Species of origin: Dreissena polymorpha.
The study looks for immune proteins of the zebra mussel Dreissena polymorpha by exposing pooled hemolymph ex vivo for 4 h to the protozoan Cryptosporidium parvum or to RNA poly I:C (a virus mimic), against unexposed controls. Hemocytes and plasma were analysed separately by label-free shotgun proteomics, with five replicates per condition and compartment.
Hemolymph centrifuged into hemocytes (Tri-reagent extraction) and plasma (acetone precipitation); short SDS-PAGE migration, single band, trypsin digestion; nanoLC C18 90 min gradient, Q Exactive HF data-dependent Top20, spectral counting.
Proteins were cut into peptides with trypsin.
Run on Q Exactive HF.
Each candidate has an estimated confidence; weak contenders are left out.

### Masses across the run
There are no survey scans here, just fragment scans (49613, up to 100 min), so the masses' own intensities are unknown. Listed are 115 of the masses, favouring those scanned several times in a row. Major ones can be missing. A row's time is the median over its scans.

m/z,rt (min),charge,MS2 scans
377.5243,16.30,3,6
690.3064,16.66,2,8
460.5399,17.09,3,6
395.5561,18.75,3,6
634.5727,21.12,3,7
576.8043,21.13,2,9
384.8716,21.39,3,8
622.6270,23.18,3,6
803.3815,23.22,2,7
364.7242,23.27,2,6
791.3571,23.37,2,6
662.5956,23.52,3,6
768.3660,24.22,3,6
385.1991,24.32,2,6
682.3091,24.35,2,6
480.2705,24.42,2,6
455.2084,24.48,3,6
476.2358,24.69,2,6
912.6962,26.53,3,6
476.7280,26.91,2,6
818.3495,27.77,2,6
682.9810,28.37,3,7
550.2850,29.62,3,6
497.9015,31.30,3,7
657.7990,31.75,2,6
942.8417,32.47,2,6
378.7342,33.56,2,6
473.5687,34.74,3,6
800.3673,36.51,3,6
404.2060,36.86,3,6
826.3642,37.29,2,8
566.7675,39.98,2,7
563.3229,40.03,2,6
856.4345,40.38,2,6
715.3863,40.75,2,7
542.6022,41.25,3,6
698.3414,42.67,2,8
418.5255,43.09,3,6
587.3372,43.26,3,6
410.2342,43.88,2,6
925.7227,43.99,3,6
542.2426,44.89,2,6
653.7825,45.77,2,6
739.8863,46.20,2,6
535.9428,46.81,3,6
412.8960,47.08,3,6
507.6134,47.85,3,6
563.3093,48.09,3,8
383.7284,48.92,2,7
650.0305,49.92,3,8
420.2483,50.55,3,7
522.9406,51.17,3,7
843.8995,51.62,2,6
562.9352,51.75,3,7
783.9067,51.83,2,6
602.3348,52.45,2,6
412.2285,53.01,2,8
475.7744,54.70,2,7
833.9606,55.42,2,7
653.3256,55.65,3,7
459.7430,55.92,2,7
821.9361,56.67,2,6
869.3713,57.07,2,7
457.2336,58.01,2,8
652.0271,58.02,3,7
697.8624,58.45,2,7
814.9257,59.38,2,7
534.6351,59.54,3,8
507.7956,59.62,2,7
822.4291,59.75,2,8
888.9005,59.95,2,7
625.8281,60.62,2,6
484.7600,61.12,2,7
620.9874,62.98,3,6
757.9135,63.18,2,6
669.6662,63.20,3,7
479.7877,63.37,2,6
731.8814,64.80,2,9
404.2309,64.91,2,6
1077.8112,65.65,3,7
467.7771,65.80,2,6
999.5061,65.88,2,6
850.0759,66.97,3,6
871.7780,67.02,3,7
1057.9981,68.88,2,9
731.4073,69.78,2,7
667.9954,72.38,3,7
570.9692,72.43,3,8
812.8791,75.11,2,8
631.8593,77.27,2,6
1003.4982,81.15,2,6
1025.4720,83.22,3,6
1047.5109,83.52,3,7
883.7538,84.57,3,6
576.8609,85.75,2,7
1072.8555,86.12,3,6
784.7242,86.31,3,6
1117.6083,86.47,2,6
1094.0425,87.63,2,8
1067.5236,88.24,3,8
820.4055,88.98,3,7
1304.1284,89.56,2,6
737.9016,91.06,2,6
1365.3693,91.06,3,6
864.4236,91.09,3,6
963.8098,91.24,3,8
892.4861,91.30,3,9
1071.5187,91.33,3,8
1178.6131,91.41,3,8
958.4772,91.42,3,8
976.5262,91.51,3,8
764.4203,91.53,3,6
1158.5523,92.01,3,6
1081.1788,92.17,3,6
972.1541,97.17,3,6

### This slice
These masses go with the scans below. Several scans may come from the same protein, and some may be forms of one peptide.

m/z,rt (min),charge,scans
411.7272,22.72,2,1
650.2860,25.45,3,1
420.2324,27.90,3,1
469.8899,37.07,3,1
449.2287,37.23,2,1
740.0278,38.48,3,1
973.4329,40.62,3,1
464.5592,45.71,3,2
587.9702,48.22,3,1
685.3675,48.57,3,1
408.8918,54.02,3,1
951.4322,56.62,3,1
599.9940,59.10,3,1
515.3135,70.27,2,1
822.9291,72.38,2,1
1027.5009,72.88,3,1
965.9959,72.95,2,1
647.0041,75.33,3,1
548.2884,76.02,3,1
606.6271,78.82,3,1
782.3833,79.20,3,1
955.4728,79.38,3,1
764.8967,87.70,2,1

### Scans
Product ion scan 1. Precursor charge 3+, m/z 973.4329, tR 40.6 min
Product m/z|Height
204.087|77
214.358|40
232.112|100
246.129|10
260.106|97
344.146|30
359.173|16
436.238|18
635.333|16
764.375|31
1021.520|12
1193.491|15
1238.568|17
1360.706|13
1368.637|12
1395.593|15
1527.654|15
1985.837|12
Best hit: C(+57.02)VVSEATGKPTC(+57.02)VC(+57.02)EGC(+57.02)SAVEAQSTTK via the M+2 peak
Probability correct: 90%
Source protein: Uncharacterized protein (DPMN_194311, A0A9D3Y5R8)
What each peak is:
- 232.112: a2
- 260.106: b2
- 359.173: b3
- 436.238: y4
- 635.333: y6
- 764.375: y7
- 1021.520: y10
- 1238.568: y12
- 1527.654: y14

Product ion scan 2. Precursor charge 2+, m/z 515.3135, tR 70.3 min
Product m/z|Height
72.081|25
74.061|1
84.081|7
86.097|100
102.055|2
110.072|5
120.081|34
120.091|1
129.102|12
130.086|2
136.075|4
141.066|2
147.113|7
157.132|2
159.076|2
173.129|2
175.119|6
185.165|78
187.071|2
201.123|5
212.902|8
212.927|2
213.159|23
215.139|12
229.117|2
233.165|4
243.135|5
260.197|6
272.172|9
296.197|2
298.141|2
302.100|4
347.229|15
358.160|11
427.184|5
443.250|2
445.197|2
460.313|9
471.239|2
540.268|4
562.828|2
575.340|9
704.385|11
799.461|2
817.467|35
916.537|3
Best hit: LVLEDISLK
Probability correct: 99%
Source protein: Hypoxia up-regulated protein 1 (DPMN_127647, A0A9D4GY04)
What each peak is:
- 72.081: Imm-V
- 84.081: Imm-K-NH3
- 86.097: Imm-L/I
- 102.055: Imm-E
- 129.102: y1-H2O
- 130.086: y1-NH3
- 147.113: y1
- 173.129: int IS-CO
- 185.165: a2
- 201.123: int IS
- 213.159: b2
- 215.139: int LE-CO
- 229.117: int DI
- 243.135: int LE
- 260.197: y2
- 347.229: y3
- 358.160: int LED
- 445.197: int EDIS
- 460.313: y4
- 575.340: y5
- 704.385: y6
- 799.461: y7-H2O
- 817.467: y7
- 916.537: y8

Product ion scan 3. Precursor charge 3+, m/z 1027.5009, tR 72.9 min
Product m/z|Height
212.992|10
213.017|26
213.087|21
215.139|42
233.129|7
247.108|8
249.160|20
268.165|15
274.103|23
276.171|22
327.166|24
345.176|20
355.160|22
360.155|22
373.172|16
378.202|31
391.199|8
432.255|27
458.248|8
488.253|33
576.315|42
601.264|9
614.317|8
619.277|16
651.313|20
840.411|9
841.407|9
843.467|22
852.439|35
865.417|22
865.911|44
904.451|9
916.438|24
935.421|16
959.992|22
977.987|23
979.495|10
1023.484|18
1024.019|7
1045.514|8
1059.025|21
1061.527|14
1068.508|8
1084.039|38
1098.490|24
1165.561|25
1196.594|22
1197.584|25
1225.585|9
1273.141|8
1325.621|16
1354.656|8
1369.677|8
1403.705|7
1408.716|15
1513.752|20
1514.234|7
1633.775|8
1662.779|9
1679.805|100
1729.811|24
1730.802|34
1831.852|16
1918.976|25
Best hit: ESGVYTIYPDFKPSGLQVYC(+57.02)EVDREK via the M+1 peak
Probability correct: 90%
Source protein: Fibrinogen C-terminal domain-containing protein (DPMN_165562, A0A9D4EXU6)
What each peak is:
- 274.103: b3
- 345.176: a4
- 355.160: b4-H2O
- 360.155: int PDF
- 373.172: b4
- 378.202: int YTI
- 391.199: int DFK
- 432.255: y3
- 488.253: int PDFK
- 619.277: b6-H2O
- 840.411: y14^2
- 904.451: y15^2
- 935.421: y7
- 977.987: y16^2
- 1084.039: y18^2
- 1098.490: y8
- 1165.561: y19^2
- 1325.621: y10
- 1403.705: y23^2
- 1662.779: y14-NH3
- 1679.805: y14

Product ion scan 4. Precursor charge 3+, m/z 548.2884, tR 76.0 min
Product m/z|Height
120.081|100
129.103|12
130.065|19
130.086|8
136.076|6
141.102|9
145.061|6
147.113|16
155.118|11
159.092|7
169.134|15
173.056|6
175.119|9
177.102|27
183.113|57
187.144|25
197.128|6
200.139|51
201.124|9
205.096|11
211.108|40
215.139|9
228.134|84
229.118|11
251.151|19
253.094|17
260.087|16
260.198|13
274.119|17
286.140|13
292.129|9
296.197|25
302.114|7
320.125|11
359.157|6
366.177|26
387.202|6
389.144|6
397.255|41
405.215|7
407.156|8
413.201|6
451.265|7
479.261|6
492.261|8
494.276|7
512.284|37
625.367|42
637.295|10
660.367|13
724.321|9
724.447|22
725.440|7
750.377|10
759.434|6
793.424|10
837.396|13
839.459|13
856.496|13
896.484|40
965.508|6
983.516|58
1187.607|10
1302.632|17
Best hit: LNIDGFSGDVIDHLK
Probability correct: 99%
Source protein: Fibrinogen C-terminal domain-containing protein (DPMN_165562, A0A9D4EXU6)
What each peak is:
- 120.081: Imm-F
- 129.103: y1-H2O
- 130.086: y1-NH3
- 145.061: int SG
- 147.113: y1
- 173.056: int DG
- 177.102: int GF-CO
- 200.139: a2
- 201.124: int ID-CO
- 205.096: int GF
- 211.108: b2-NH3
- 228.134: b2
- 229.118: int ID
- 251.151: int HL
- 253.094: int DH
- 260.087: int SGD
- 260.198: y2
- 274.119: int GFS-H2O
- 286.140: int IDG
- 292.129: int GFS
- 320.125: int DGF
- 359.157: int SGDV
- 366.177: int IDH
- 397.255: y3
- 407.156: int DGFS
- 479.261: int IDHL
- 492.261: y9^2
- 494.276: y4-H2O
- 512.284: y4
- 625.367: y5
- 839.459: y7
- 896.484: y8
- 965.508: y9-H2O
- 983.516: y9
- 1187.607: y11
- 1302.632: y12

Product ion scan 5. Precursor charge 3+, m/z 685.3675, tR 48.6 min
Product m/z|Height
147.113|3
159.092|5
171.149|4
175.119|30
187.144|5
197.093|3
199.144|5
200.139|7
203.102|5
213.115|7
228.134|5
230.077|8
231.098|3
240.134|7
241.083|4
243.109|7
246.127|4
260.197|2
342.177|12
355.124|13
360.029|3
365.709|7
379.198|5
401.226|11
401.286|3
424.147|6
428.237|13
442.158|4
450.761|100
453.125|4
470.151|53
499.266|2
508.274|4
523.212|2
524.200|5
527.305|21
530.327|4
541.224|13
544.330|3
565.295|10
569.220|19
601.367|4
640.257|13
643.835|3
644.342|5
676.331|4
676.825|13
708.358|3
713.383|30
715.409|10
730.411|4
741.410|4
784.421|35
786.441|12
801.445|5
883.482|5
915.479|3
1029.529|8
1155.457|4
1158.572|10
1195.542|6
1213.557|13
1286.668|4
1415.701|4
Best hit: VNQVVVEKENEANAELIR
Probability correct: 50%
Other possibilities: VNQVVVEKENEANAELLR, 50%
Source protein: Sushi domain-containing protein (DPMN_063410, A0A9D4CBD6)
What each peak is, assuming the first:
- 175.119: y1
- 197.093: b2-NH3
- 342.177: b3
- 401.286: y3
- 530.327: y4
- 601.367: y5
- 643.835: y11^2
- 644.342: y11^2 isotope
- 708.358: y12^2
- 715.409: y6
- 786.441: y7
- 915.479: y8
- 1029.529: y9
- 1158.572: y10
- 1286.668: y11
- 1415.701: y12

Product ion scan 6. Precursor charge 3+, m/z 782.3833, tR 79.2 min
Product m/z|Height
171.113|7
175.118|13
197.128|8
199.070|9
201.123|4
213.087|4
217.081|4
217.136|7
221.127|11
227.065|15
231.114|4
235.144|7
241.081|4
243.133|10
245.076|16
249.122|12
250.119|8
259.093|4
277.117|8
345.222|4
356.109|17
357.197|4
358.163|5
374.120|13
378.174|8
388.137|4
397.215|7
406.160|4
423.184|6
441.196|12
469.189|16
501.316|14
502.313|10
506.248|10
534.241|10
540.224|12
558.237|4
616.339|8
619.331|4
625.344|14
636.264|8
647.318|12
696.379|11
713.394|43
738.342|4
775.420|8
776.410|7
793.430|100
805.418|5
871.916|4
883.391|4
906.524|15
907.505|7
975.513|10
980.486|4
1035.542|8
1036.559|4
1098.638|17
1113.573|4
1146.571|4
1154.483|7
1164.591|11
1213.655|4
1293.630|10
Best hit: EDELAVFTFEEELPAGNGHLK
Probability correct: 99%
Source protein: Aminopeptidase (DPMN_188354, A0A9D4DQQ9)
What each peak is:
- 171.113: int AV
- 217.081: a2
- 221.127: int FT-CO
- 227.065: b2-H2O
- 231.114: int FT-H2O
- 241.081: int EE-H2O
- 243.133: int EL
- 245.076: b2
- 249.122: int FT
- 259.093: int EE
- 277.117: int FE
- 356.109: b3-H2O
- 374.120: b3
- 397.215: y8^2
- 406.160: int FEE
- 469.189: b4-H2O
- 534.241: int PAGNGH
- 540.224: b5-H2O
- 558.237: b5
- 625.344: y6
- 647.318: y12^2
- 696.379: y7
- 776.410: y8-NH3
- 793.430: y8
- 906.524: y9
- 1035.542: y10
- 1146.571: y11-H2O
- 1164.591: y11
- 1293.630: y12

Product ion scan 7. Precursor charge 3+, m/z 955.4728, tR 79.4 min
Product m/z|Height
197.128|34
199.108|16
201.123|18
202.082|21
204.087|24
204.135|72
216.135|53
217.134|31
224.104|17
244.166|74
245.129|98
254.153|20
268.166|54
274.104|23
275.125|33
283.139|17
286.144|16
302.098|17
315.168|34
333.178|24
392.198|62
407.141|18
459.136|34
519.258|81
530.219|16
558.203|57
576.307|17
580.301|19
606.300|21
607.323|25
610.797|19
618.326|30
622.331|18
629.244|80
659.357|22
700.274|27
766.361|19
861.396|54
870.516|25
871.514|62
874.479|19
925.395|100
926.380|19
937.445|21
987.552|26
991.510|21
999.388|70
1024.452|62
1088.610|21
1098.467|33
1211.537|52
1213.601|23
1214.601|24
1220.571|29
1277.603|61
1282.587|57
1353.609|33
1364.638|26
Best hit: none found

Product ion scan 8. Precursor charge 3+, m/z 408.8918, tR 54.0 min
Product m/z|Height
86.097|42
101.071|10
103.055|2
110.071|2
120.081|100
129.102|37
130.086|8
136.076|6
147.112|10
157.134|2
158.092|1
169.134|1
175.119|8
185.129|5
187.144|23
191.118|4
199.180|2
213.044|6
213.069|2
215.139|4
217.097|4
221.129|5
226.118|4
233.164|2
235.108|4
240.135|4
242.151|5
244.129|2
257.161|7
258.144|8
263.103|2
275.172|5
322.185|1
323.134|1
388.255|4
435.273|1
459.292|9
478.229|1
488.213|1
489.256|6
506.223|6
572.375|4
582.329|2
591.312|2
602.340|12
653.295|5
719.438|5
Best hit: FDDKFIALQK
Probability correct: 99%
Source protein: Sushi domain-containing protein (DPMN_063410, A0A9D4CBD6)
What each peak is:
- 86.097: Imm-L/I
- 101.071: Imm-Q
- 120.081: Imm-F
- 129.102: y1-H2O
- 130.086: y1-NH3
- 147.112: y1
- 157.134: int IA-CO
- 185.129: int IA
- 235.108: a2
- 242.151: int LQ
- 244.129: int DK
- 257.161: y2-H2O
- 258.144: y2-NH3
- 263.103: b2
- 275.172: y2
- 388.255: y3
- 459.292: y4
- 478.229: a4
- 488.213: b4-H2O
- 506.223: b4
- 572.375: y5
- 653.295: b5
- 719.438: y6

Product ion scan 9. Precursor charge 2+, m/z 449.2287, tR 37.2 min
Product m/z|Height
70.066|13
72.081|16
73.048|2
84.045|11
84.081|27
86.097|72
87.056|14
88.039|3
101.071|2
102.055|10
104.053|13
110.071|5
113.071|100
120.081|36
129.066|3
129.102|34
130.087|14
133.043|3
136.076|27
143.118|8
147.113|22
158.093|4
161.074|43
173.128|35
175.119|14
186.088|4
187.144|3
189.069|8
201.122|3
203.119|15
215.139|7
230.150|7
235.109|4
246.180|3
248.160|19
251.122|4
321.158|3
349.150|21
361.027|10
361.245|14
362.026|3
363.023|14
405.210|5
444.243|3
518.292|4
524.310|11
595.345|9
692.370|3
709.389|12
Best hit: GMNAYLTK
Probability correct: 99%
Source protein: Aminopeptidase (DPMN_188354, A0A9D4DQQ9)
What each peak is:
- 84.081: Imm-K-NH3
- 86.097: Imm-L/I
- 87.056: Imm-N
- 104.053: Imm-M
- 129.102: y1-H2O
- 130.087: y1-NH3
- 136.076: Imm-Y
- 147.113: y1
- 161.074: a2
- 189.069: b2
- 230.150: y2-H2O
- 248.160: y2
- 349.150: int NAY
- 361.245: y3
- 524.310: y4
- 595.345: y5
- 709.389: y6

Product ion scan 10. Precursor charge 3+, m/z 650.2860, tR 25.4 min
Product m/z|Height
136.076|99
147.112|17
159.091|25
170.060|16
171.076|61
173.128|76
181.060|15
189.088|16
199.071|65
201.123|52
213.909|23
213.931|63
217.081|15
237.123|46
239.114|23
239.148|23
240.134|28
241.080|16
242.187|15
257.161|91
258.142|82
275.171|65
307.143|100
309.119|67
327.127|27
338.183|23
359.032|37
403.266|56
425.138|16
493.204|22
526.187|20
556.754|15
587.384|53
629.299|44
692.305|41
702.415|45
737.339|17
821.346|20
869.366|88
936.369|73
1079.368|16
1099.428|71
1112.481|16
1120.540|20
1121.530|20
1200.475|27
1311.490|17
Best hit: no reliable match

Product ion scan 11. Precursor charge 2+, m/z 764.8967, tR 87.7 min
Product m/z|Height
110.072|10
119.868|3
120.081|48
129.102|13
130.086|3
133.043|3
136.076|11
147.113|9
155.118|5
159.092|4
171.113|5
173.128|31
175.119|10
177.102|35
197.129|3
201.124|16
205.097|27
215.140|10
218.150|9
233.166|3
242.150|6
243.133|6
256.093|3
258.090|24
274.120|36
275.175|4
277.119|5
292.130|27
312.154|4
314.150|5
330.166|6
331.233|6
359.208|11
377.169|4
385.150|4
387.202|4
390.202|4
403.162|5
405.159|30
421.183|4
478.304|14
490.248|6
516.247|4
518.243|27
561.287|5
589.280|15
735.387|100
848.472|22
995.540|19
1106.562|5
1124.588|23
Best hit: GFSIEFLPC(+57.02)FLAK
Probability correct: 99%
Source protein: Endonuclease/exonuclease/phosphatase domain-containing protein (DPMN_114028, A0A9D4KIN0)
What each peak is:
- 120.081: Imm-F
- 129.102: y1-H2O
- 130.086: y1-NH3
- 133.043: Imm-C(cam)
- 147.113: y1
- 177.102: a2
- 201.124: y2-NH3
- 205.097: b2
- 215.140: int IE-CO
- 218.150: y2
- 243.133: int IE
- 258.090: int PC(+57.02)
- 274.120: b3-H2O
- 277.119: int EF
- 292.130: b3
- 312.154: int SIE-H2O
- 330.166: int SIE
- 331.233: y3
- 387.202: b4-H2O
- 390.202: int IEF
- 405.159: int PC(+57.02)F
- 478.304: y4
- 516.247: b5-H2O
- 518.243: int FLPC(+57.02)
- 589.280: int PC(+57.02)FLA
- 735.387: y6
- 848.472: y7
- 995.540: y8
- 1124.588: y9

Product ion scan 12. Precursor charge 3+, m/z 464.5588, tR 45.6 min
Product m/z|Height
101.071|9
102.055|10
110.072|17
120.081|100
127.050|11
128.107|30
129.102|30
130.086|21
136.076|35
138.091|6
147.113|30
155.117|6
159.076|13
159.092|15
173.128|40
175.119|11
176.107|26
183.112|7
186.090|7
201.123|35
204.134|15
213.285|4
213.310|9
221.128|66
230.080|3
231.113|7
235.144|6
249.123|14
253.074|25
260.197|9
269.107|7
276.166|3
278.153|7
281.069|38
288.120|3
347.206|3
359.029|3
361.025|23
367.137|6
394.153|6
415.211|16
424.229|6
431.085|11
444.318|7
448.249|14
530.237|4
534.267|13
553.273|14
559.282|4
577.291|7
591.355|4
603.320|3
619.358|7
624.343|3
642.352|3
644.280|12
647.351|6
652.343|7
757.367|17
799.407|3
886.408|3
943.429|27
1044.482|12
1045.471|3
Best hit: VTFTGELNDHMK
Probability correct: 99%
Source protein: Aminopeptidase (DPMN_188354, A0A9D4DQQ9)
What each peak is:
- 102.055: Imm-E
- 110.072: Imm-H
- 120.081: Imm-F
- 129.102: y1-H2O
- 130.086: y1-NH3
- 147.113: y1
- 173.128: a2
- 183.112: b2-H2O
- 201.123: b2
- 278.153: y2
- 288.120: int TGE
- 367.137: int NDH
- 415.211: y3
- 530.237: y4
- 644.280: y5
- 757.367: y6
- 886.408: y7
- 943.429: y8
- 1044.482: y9

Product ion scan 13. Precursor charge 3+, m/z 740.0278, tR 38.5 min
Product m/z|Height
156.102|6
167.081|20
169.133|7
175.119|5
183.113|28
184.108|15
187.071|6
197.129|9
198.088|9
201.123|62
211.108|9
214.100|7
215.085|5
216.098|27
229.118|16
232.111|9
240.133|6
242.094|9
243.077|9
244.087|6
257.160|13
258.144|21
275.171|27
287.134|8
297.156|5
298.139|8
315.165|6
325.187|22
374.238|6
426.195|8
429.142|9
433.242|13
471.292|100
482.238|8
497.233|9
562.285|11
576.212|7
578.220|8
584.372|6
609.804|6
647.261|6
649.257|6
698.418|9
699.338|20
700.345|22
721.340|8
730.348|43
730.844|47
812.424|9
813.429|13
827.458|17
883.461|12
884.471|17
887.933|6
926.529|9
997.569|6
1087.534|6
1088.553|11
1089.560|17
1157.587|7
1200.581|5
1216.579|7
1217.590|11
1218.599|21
Best hit: EVSQAESSDKC(+57.02)AVENIPVQK
Probability correct: 75%
What each peak is:
- 201.123: a2
- 211.108: b2-H2O
- 229.118: b2
- 257.160: y2-H2O
- 258.144: y2-NH3
- 275.171: y2
- 287.134: int SQA
- 297.156: int VSQ-H2O
- 298.139: b3-H2O
- 315.165: int VSQ
- 325.187: int NIP
- 374.238: y3
- 426.195: b4-H2O
- 471.292: y4
- 497.233: b5-H2O
- 584.372: y5
- 698.418: y6
- 827.458: y7
- 887.933: y16^2
- 926.529: y8
- 997.569: y9
- 1157.587: y10

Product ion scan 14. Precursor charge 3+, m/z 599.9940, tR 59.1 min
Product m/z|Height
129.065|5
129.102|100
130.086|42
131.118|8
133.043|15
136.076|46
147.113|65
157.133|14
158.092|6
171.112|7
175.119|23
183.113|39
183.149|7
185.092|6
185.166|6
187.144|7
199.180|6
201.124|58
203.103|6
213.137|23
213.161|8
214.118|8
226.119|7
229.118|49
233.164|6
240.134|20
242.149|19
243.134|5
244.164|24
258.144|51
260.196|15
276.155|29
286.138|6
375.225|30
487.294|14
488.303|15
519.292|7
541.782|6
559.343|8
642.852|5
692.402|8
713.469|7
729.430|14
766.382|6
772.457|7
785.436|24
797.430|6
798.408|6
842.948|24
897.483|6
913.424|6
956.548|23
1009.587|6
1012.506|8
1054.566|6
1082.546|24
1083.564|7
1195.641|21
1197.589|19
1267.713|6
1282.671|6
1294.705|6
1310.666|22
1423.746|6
Best hit: LDGEVNRLEVNALVEK
Probability correct: 99%
Source protein: Sushi domain-containing protein (DPMN_063410, A0A9D4CBD6)
What each peak is:
- 129.102: y1-H2O
- 130.086: y1-NH3
- 147.113: y1
- 185.166: int LV-CO
- 201.124: a2
- 213.161: int LV
- 214.118: int VN
- 229.118: b2
- 243.134: int LE
- 258.144: a3
- 276.155: y2
- 286.138: b3
- 375.225: y3
- 488.303: y4
- 559.343: y5
- 692.402: y12^2
- 766.382: b7-H2O
- 772.457: y7
- 785.436: y14^2
- 842.948: y15^2
- 897.483: b8
- 1267.713: y11-NH3
- 1282.671: a12
- 1310.666: b12
- 1423.746: b13

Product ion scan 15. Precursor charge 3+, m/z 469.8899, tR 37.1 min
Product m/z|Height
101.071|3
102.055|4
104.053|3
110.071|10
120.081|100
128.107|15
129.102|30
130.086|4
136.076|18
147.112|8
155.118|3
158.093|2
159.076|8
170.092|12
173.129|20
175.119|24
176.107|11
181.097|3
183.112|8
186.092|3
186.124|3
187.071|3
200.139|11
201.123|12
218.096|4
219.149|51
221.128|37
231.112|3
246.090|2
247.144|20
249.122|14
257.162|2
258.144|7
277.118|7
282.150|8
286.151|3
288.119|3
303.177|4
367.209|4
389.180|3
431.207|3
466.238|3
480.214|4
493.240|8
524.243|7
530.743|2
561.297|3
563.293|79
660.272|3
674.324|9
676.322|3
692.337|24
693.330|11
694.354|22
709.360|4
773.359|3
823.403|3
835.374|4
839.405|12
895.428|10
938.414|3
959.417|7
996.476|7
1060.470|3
Relative to scan 12, this peptide measures about 15.99 Da heavier. Shared peaks include that scan's b2 and y1. Moved by the same mass: scan 12's y3 to 431.207, y5 to 660.272, y6 to 773.359, y8 to 959.417, y9 to 1060.470.
Best hit: VTFTGELNDHM(+15.99)K
Probability correct: 99%
Source protein: Aminopeptidase (DPMN_188354, A0A9D4DQQ9)
What each peak is:
- 102.055: Imm-E
- 104.053: Imm-M
- 110.071: Imm-H
- 120.081: Imm-F
- 129.102: y1-H2O
- 130.086: y1-NH3
- 147.112: y1
- 173.129: a2
- 183.112: b2-H2O
- 201.123: b2
- 277.118: y2-NH3
- 288.119: int TGE
- 367.209: y3-CH4SO
- 431.207: y3
- 480.214: y8^2
- 530.743: y9^2
- 660.272: y5
- 709.360: y6-CH4SO
- 773.359: y6
- 895.428: y8-CH4SO
- 959.417: y8
- 996.476: y9-CH4SO
- 1060.470: y9

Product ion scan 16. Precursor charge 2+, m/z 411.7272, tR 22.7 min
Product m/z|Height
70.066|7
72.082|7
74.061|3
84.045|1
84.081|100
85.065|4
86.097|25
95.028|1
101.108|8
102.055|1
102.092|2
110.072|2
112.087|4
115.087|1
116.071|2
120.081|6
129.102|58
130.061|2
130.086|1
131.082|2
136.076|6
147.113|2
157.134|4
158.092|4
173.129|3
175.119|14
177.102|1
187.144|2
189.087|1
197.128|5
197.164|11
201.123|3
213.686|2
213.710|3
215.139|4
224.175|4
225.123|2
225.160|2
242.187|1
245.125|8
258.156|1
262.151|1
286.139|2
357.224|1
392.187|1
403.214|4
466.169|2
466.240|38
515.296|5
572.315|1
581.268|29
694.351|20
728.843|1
Best hit: KLDGFSR
Probability correct: 95%
Source protein: Sushi domain-containing protein (DPMN_063410, A0A9D4CBD6)
What each peak is:
- 84.081: Imm-K-NH3
- 86.097: Imm-L/I
- 101.108: a1
- 112.087: Imm-R-NH3
- 120.081: Imm-F
- 158.092: y1-NH3
- 175.119: y1
- 224.175: b2-H2O
- 225.160: b2-NH3
- 242.187: b2
- 245.125: y2-NH3
- 262.151: y2
- 286.139: int LDG
- 403.214: parent-NH3^2
- 466.240: y4
- 581.268: y5
- 694.351: y6

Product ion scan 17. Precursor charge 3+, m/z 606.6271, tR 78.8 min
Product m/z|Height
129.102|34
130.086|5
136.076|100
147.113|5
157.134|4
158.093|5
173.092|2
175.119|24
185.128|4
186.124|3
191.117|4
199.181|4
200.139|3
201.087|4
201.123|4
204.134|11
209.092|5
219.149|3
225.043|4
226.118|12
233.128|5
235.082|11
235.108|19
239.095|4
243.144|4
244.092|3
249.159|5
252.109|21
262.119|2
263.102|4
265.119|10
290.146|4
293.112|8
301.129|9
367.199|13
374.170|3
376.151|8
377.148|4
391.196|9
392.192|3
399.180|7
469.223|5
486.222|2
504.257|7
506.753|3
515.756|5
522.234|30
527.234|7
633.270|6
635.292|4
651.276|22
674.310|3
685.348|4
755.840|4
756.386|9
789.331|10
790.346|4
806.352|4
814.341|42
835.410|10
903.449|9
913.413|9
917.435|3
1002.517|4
Best hit: AKNELEAFVYEMTDR via the M+2 peak
Probability correct: 99%
Source protein: Hypoxia up-regulated protein 1 (DPMN_127647, A0A9D4GY04)
What each peak is:
- 136.076: Imm-Y
- 158.093: y1-NH3
- 173.092: int EA-CO
- 175.119: y1
- 200.139: b2
- 201.087: int EA
- 243.144: int KN
- 244.092: int NE
- 265.119: int YE-CO
- 290.146: y2
- 293.112: int YE
- 374.170: y3-NH3
- 391.196: y3
- 486.222: int NELE
- 522.234: y4
- 633.270: y5-H2O
- 651.276: y5
- 685.348: b6
- 756.386: b7
- 814.341: y6
- 903.449: b8
- 913.413: y7
- 1002.517: b9

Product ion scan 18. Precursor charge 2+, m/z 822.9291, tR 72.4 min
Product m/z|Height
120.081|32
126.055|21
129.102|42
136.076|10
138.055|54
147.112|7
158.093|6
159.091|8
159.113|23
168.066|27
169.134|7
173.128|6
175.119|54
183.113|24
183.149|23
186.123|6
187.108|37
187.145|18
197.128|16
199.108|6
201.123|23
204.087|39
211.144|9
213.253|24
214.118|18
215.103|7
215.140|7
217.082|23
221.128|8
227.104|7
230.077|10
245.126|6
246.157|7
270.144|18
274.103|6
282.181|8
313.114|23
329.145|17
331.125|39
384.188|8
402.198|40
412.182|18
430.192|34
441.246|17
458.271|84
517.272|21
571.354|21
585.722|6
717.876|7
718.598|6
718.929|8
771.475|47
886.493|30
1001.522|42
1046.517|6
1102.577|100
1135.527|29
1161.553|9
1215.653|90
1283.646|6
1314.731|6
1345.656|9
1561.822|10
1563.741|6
Best hit: TDGGVITDDSLLPVSR
Probability correct: 99%
Source protein: Uncharacterized protein (DPMN_194311, A0A9D3Y5R8)
What each peak is:
- 158.093: y1-NH3
- 159.113: int VS-CO
- 169.134: int PV-CO
- 173.128: int SL-CO
- 175.119: y1
- 183.113: int SL-H2O
- 183.149: int LP-CO
- 187.108: int VS
- 187.145: int IT-CO
- 197.128: int PV
- 201.123: int SL
- 211.144: int LP
- 214.118: int GGV
- 215.140: int IT
- 217.082: b2
- 230.077: int DGG
- 245.126: y2-NH3
- 274.103: b3
- 313.114: b4-H2O
- 329.145: int DGGV
- 331.125: b4
- 402.198: a5
- 412.182: b5-H2O
- 430.192: b5
- 441.246: y4-NH3
- 458.271: y4
- 571.354: y5
- 771.475: y7
- 886.493: y8
- 1001.522: y9
- 1102.577: y10
- 1215.653: y11
- 1314.731: y12

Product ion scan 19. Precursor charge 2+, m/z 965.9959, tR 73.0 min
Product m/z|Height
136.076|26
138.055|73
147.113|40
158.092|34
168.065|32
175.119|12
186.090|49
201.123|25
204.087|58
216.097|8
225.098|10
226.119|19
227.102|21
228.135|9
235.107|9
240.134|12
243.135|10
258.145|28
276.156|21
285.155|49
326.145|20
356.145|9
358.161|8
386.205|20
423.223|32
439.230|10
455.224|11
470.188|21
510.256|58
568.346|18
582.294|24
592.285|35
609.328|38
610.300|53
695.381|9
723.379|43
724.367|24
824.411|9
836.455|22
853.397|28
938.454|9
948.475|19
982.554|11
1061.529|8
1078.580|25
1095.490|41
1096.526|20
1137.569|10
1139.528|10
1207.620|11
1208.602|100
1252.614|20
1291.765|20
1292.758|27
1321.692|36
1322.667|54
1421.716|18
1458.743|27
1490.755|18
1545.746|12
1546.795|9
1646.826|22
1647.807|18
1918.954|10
Best hit: NAVTSHILEIEDVSFEK
Probability correct: 99%
Source protein: Neurotransmitter-gated ion-channel ligand-binding domain-containing protein (DPMN_069914, A0A9D4BVA7)
What each peak is:
- 147.113: y1
- 158.092: a2
- 186.090: b2
- 201.123: int VT
- 225.098: int SH
- 235.107: int SF
- 243.135: int LE
- 258.145: y2-H2O
- 276.156: y2
- 285.155: b3
- 326.145: int TSH
- 358.161: int IED
- 386.205: b4
- 423.223: y3
- 439.230: int TSHI
- 455.224: b5-H2O
- 510.256: y4
- 592.285: b6-H2O
- 609.328: y5
- 610.300: b6
- 695.381: a7
- 723.379: b7
- 836.455: b8
- 853.397: y7
- 948.475: b9-NH3
- 1078.580: b10
- 1207.620: b11
- 1208.602: y10
- 1321.692: y11
- 1322.667: b12
- 1421.716: b13
- 1458.743: y12
- 1490.755: b14-H2O
- 1646.826: y14

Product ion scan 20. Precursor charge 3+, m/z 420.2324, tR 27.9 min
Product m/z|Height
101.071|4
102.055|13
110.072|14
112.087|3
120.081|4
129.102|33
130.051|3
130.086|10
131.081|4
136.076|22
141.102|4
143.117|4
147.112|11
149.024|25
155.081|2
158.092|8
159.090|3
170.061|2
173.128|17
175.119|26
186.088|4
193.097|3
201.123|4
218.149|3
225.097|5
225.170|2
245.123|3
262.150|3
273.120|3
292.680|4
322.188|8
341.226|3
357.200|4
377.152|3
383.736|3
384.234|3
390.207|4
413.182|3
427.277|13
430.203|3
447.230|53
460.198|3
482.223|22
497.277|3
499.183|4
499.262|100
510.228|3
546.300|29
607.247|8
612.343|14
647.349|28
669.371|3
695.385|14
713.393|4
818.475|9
Best hit: RINDITVGQSR
Probability correct: 75%
What each peak is:
- 101.071: Imm-Q
- 112.087: Imm-R-NH3
- 158.092: y1-NH3
- 173.128: int TV-CO
- 175.119: y1
- 186.088: int GQ
- 201.123: int TV
- 245.123: y2-NH3
- 262.150: y2
- 273.120: int GQS
- 357.200: b6^2
- 384.234: b3
- 390.207: y3
- 430.203: y4-NH3
- 447.230: y4
- 499.262: b4
- 546.300: y5
- 612.343: b5
- 647.349: y6
- 695.385: b6-H2O
- 713.393: b6

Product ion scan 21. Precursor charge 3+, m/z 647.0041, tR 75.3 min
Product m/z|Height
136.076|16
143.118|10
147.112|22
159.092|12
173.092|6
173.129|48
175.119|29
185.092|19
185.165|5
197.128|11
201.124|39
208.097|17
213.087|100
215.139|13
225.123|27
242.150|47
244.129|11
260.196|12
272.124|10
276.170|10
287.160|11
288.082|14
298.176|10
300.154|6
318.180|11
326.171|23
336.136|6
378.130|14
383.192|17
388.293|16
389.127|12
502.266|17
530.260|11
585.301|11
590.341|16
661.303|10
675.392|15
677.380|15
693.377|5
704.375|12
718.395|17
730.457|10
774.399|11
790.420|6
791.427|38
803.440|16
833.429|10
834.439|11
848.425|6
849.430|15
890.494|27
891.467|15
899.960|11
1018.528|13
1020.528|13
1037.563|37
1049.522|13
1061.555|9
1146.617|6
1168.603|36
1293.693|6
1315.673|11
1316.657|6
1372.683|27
Best hit: IQPDIGFMFVNSSDKIK
Probability correct: 99%
Source protein: Microtubule-associated protein futsch (DPMN_103399, A0A9D4H9P8)
What each peak is:
- 147.112: y1
- 225.123: b2-NH3
- 242.150: b2
- 260.196: y2
- 318.180: int IGF
- 326.171: int PDI
- 336.136: int GFM
- 383.192: int PDIG
- 388.293: y3
- 530.260: int PDIGF
- 661.303: int PDIGFM
- 677.380: y6
- 774.399: y7-NH3
- 791.427: y7
- 849.430: y15^2
- 890.494: y8
- 1020.528: y9-NH3
- 1037.563: y9
- 1049.522: b9
- 1168.603: y10
- 1315.673: y11
- 1372.683: y12

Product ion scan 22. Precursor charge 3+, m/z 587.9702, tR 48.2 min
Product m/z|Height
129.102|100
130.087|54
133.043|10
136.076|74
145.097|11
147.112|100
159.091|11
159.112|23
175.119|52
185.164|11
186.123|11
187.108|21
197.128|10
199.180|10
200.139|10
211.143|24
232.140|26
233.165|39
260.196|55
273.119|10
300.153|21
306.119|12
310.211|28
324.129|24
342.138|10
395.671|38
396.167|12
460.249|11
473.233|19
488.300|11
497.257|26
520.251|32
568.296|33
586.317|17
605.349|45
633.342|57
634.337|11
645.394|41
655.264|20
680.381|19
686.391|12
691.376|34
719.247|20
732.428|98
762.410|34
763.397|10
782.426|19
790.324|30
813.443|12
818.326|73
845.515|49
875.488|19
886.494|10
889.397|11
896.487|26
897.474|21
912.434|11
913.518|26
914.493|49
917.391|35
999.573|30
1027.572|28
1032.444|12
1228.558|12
Best hit: VSC(+57.02)NHGYVLSGTNIIK
Probability correct: 99%
Source protein: Sushi domain-containing protein (DPMN_063410, A0A9D4CBD6)
What each peak is:
- 129.102: y1-H2O
- 130.087: y1-NH3
- 133.043: Imm-C(cam)
- 136.076: Imm-Y
- 147.112: y1
- 159.112: a2
- 187.108: b2
- 260.196: y2
- 273.119: int GTN
- 645.394: y6
- 655.264: b6
- 732.428: y7
- 818.326: b7
- 845.515: y8
- 889.397: a8
- 917.391: b8

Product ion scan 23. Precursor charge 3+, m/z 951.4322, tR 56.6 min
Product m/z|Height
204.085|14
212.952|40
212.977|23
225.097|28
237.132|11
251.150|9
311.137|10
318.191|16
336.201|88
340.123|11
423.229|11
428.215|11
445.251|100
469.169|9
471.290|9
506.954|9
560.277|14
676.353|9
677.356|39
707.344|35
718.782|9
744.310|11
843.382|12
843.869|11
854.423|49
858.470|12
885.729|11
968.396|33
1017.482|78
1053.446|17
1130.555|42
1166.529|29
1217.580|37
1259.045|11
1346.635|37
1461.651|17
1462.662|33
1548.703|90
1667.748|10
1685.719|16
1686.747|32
Best hit: no confident match

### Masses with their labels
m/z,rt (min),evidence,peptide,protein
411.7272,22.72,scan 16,KLDGFSR,Sushi domain-containing protein (A0A9D4CBD6)
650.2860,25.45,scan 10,not assigned,-
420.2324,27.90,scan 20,RINDITVGQSR (uncertain),-
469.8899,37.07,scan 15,VTFTGELNDHM(+15.99)K,Aminopeptidase (A0A9D4DQQ9)
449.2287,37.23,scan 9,GMNAYLTK,Aminopeptidase (A0A9D4DQQ9)
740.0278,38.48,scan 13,EVSQAESSDKC(+57.02)AVENIPVQK (uncertain),-
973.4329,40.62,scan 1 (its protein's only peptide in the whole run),C(+57.02)VVSEATGKPTC(+57.02)VC(+57.02)EGC(+57.02)SAVEAQSTTK via the M+2 peak,Uncharacterized protein (A0A9D3Y5R8) (rests on one peptide)
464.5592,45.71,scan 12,VTFTGELNDHMK,Aminopeptidase (A0A9D4DQQ9)
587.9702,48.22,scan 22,VSC(+57.02)NHGYVLSGTNIIK,Sushi domain-containing protein (A0A9D4CBD6)
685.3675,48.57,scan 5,VNQVVVEKENEANAELIR (I or L uncertain),Sushi domain-containing protein (A0A9D4CBD6)
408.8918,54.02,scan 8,FDDKFIALQK,Sushi domain-containing protein (A0A9D4CBD6)
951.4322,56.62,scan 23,not assigned,-
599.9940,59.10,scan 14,LDGEVNRLEVNALVEK,Sushi domain-containing protein (A0A9D4CBD6)
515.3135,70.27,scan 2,LVLEDISLK,Hypoxia up-regulated protein 1 (A0A9D4GY04)
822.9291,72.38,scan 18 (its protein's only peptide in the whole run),TDGGVITDDSLLPVSR,Uncharacterized protein (A0A9D3Y5R8) (rests on one peptide)
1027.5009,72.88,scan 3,ESGVYTIYPDFKPSGLQVYC(+57.02)EVDREK via the M+1 peak,Fibrinogen C-terminal domain-containing protein (A0A9D4EXU6)
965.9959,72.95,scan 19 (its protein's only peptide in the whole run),NAVTSHILEIEDVSFEK,Neurotransmitter-gated ion-channel ligand-binding domain-containing protein (A0A9D4BVA7) (rests on one peptide)
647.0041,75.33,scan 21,IQPDIGFMFVNSSDKIK,Microtubule-associated protein futsch (A0A9D4H9P8)
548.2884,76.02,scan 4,LNIDGFSGDVIDHLK,Fibrinogen C-terminal domain-containing protein (A0A9D4EXU6)
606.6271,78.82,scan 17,AKNELEAFVYEMTDR via the M+2 peak,Hypoxia up-regulated protein 1 (A0A9D4GY04)
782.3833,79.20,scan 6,EDELAVFTFEEELPAGNGHLK,Aminopeptidase (A0A9D4DQQ9)
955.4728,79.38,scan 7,not assigned,-
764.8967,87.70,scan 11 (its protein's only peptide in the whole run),GFSIEFLPC(+57.02)FLAK,Endonuclease/exonuclease/phosphatase domain-containing protein (A0A9D4KIN0) (rests on one peptide)

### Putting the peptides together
- Scans 1 and 18: 2 peptides of Uncharacterized protein (DPMN_194311, A0A9D3Y5R8). These scans cover residues 841-856 and 2025-2051 of its 2308 residues.
- Scans 2 and 17: 2 peptides of Hypoxia up-regulated protein 1 (DPMN_127647, A0A9D4GY04). These scans cover residues 734-748 and 884-892 of its 1013 residues.
- Scans 3 and 4: 2 peptides of Fibrinogen C-terminal domain-containing protein (DPMN_165562, A0A9D4EXU6). These scans cover residues 210-235 and 316-330 of its 406 residues.
- Scans 5, 8, 14, 16 and 22: 5 peptides of Sushi domain-containing protein (DPMN_063410, A0A9D4CBD6). These scans cover residues 123-140, 149-158, 210-225, 317-323 and 357-372 of its 411 residues.
- Scans 6, 9, 12 and 15: 3 peptides of Aminopeptidase (DPMN_188354, A0A9D4DQQ9). These scans cover residues 164-196 and 499-506 of its 757 residues.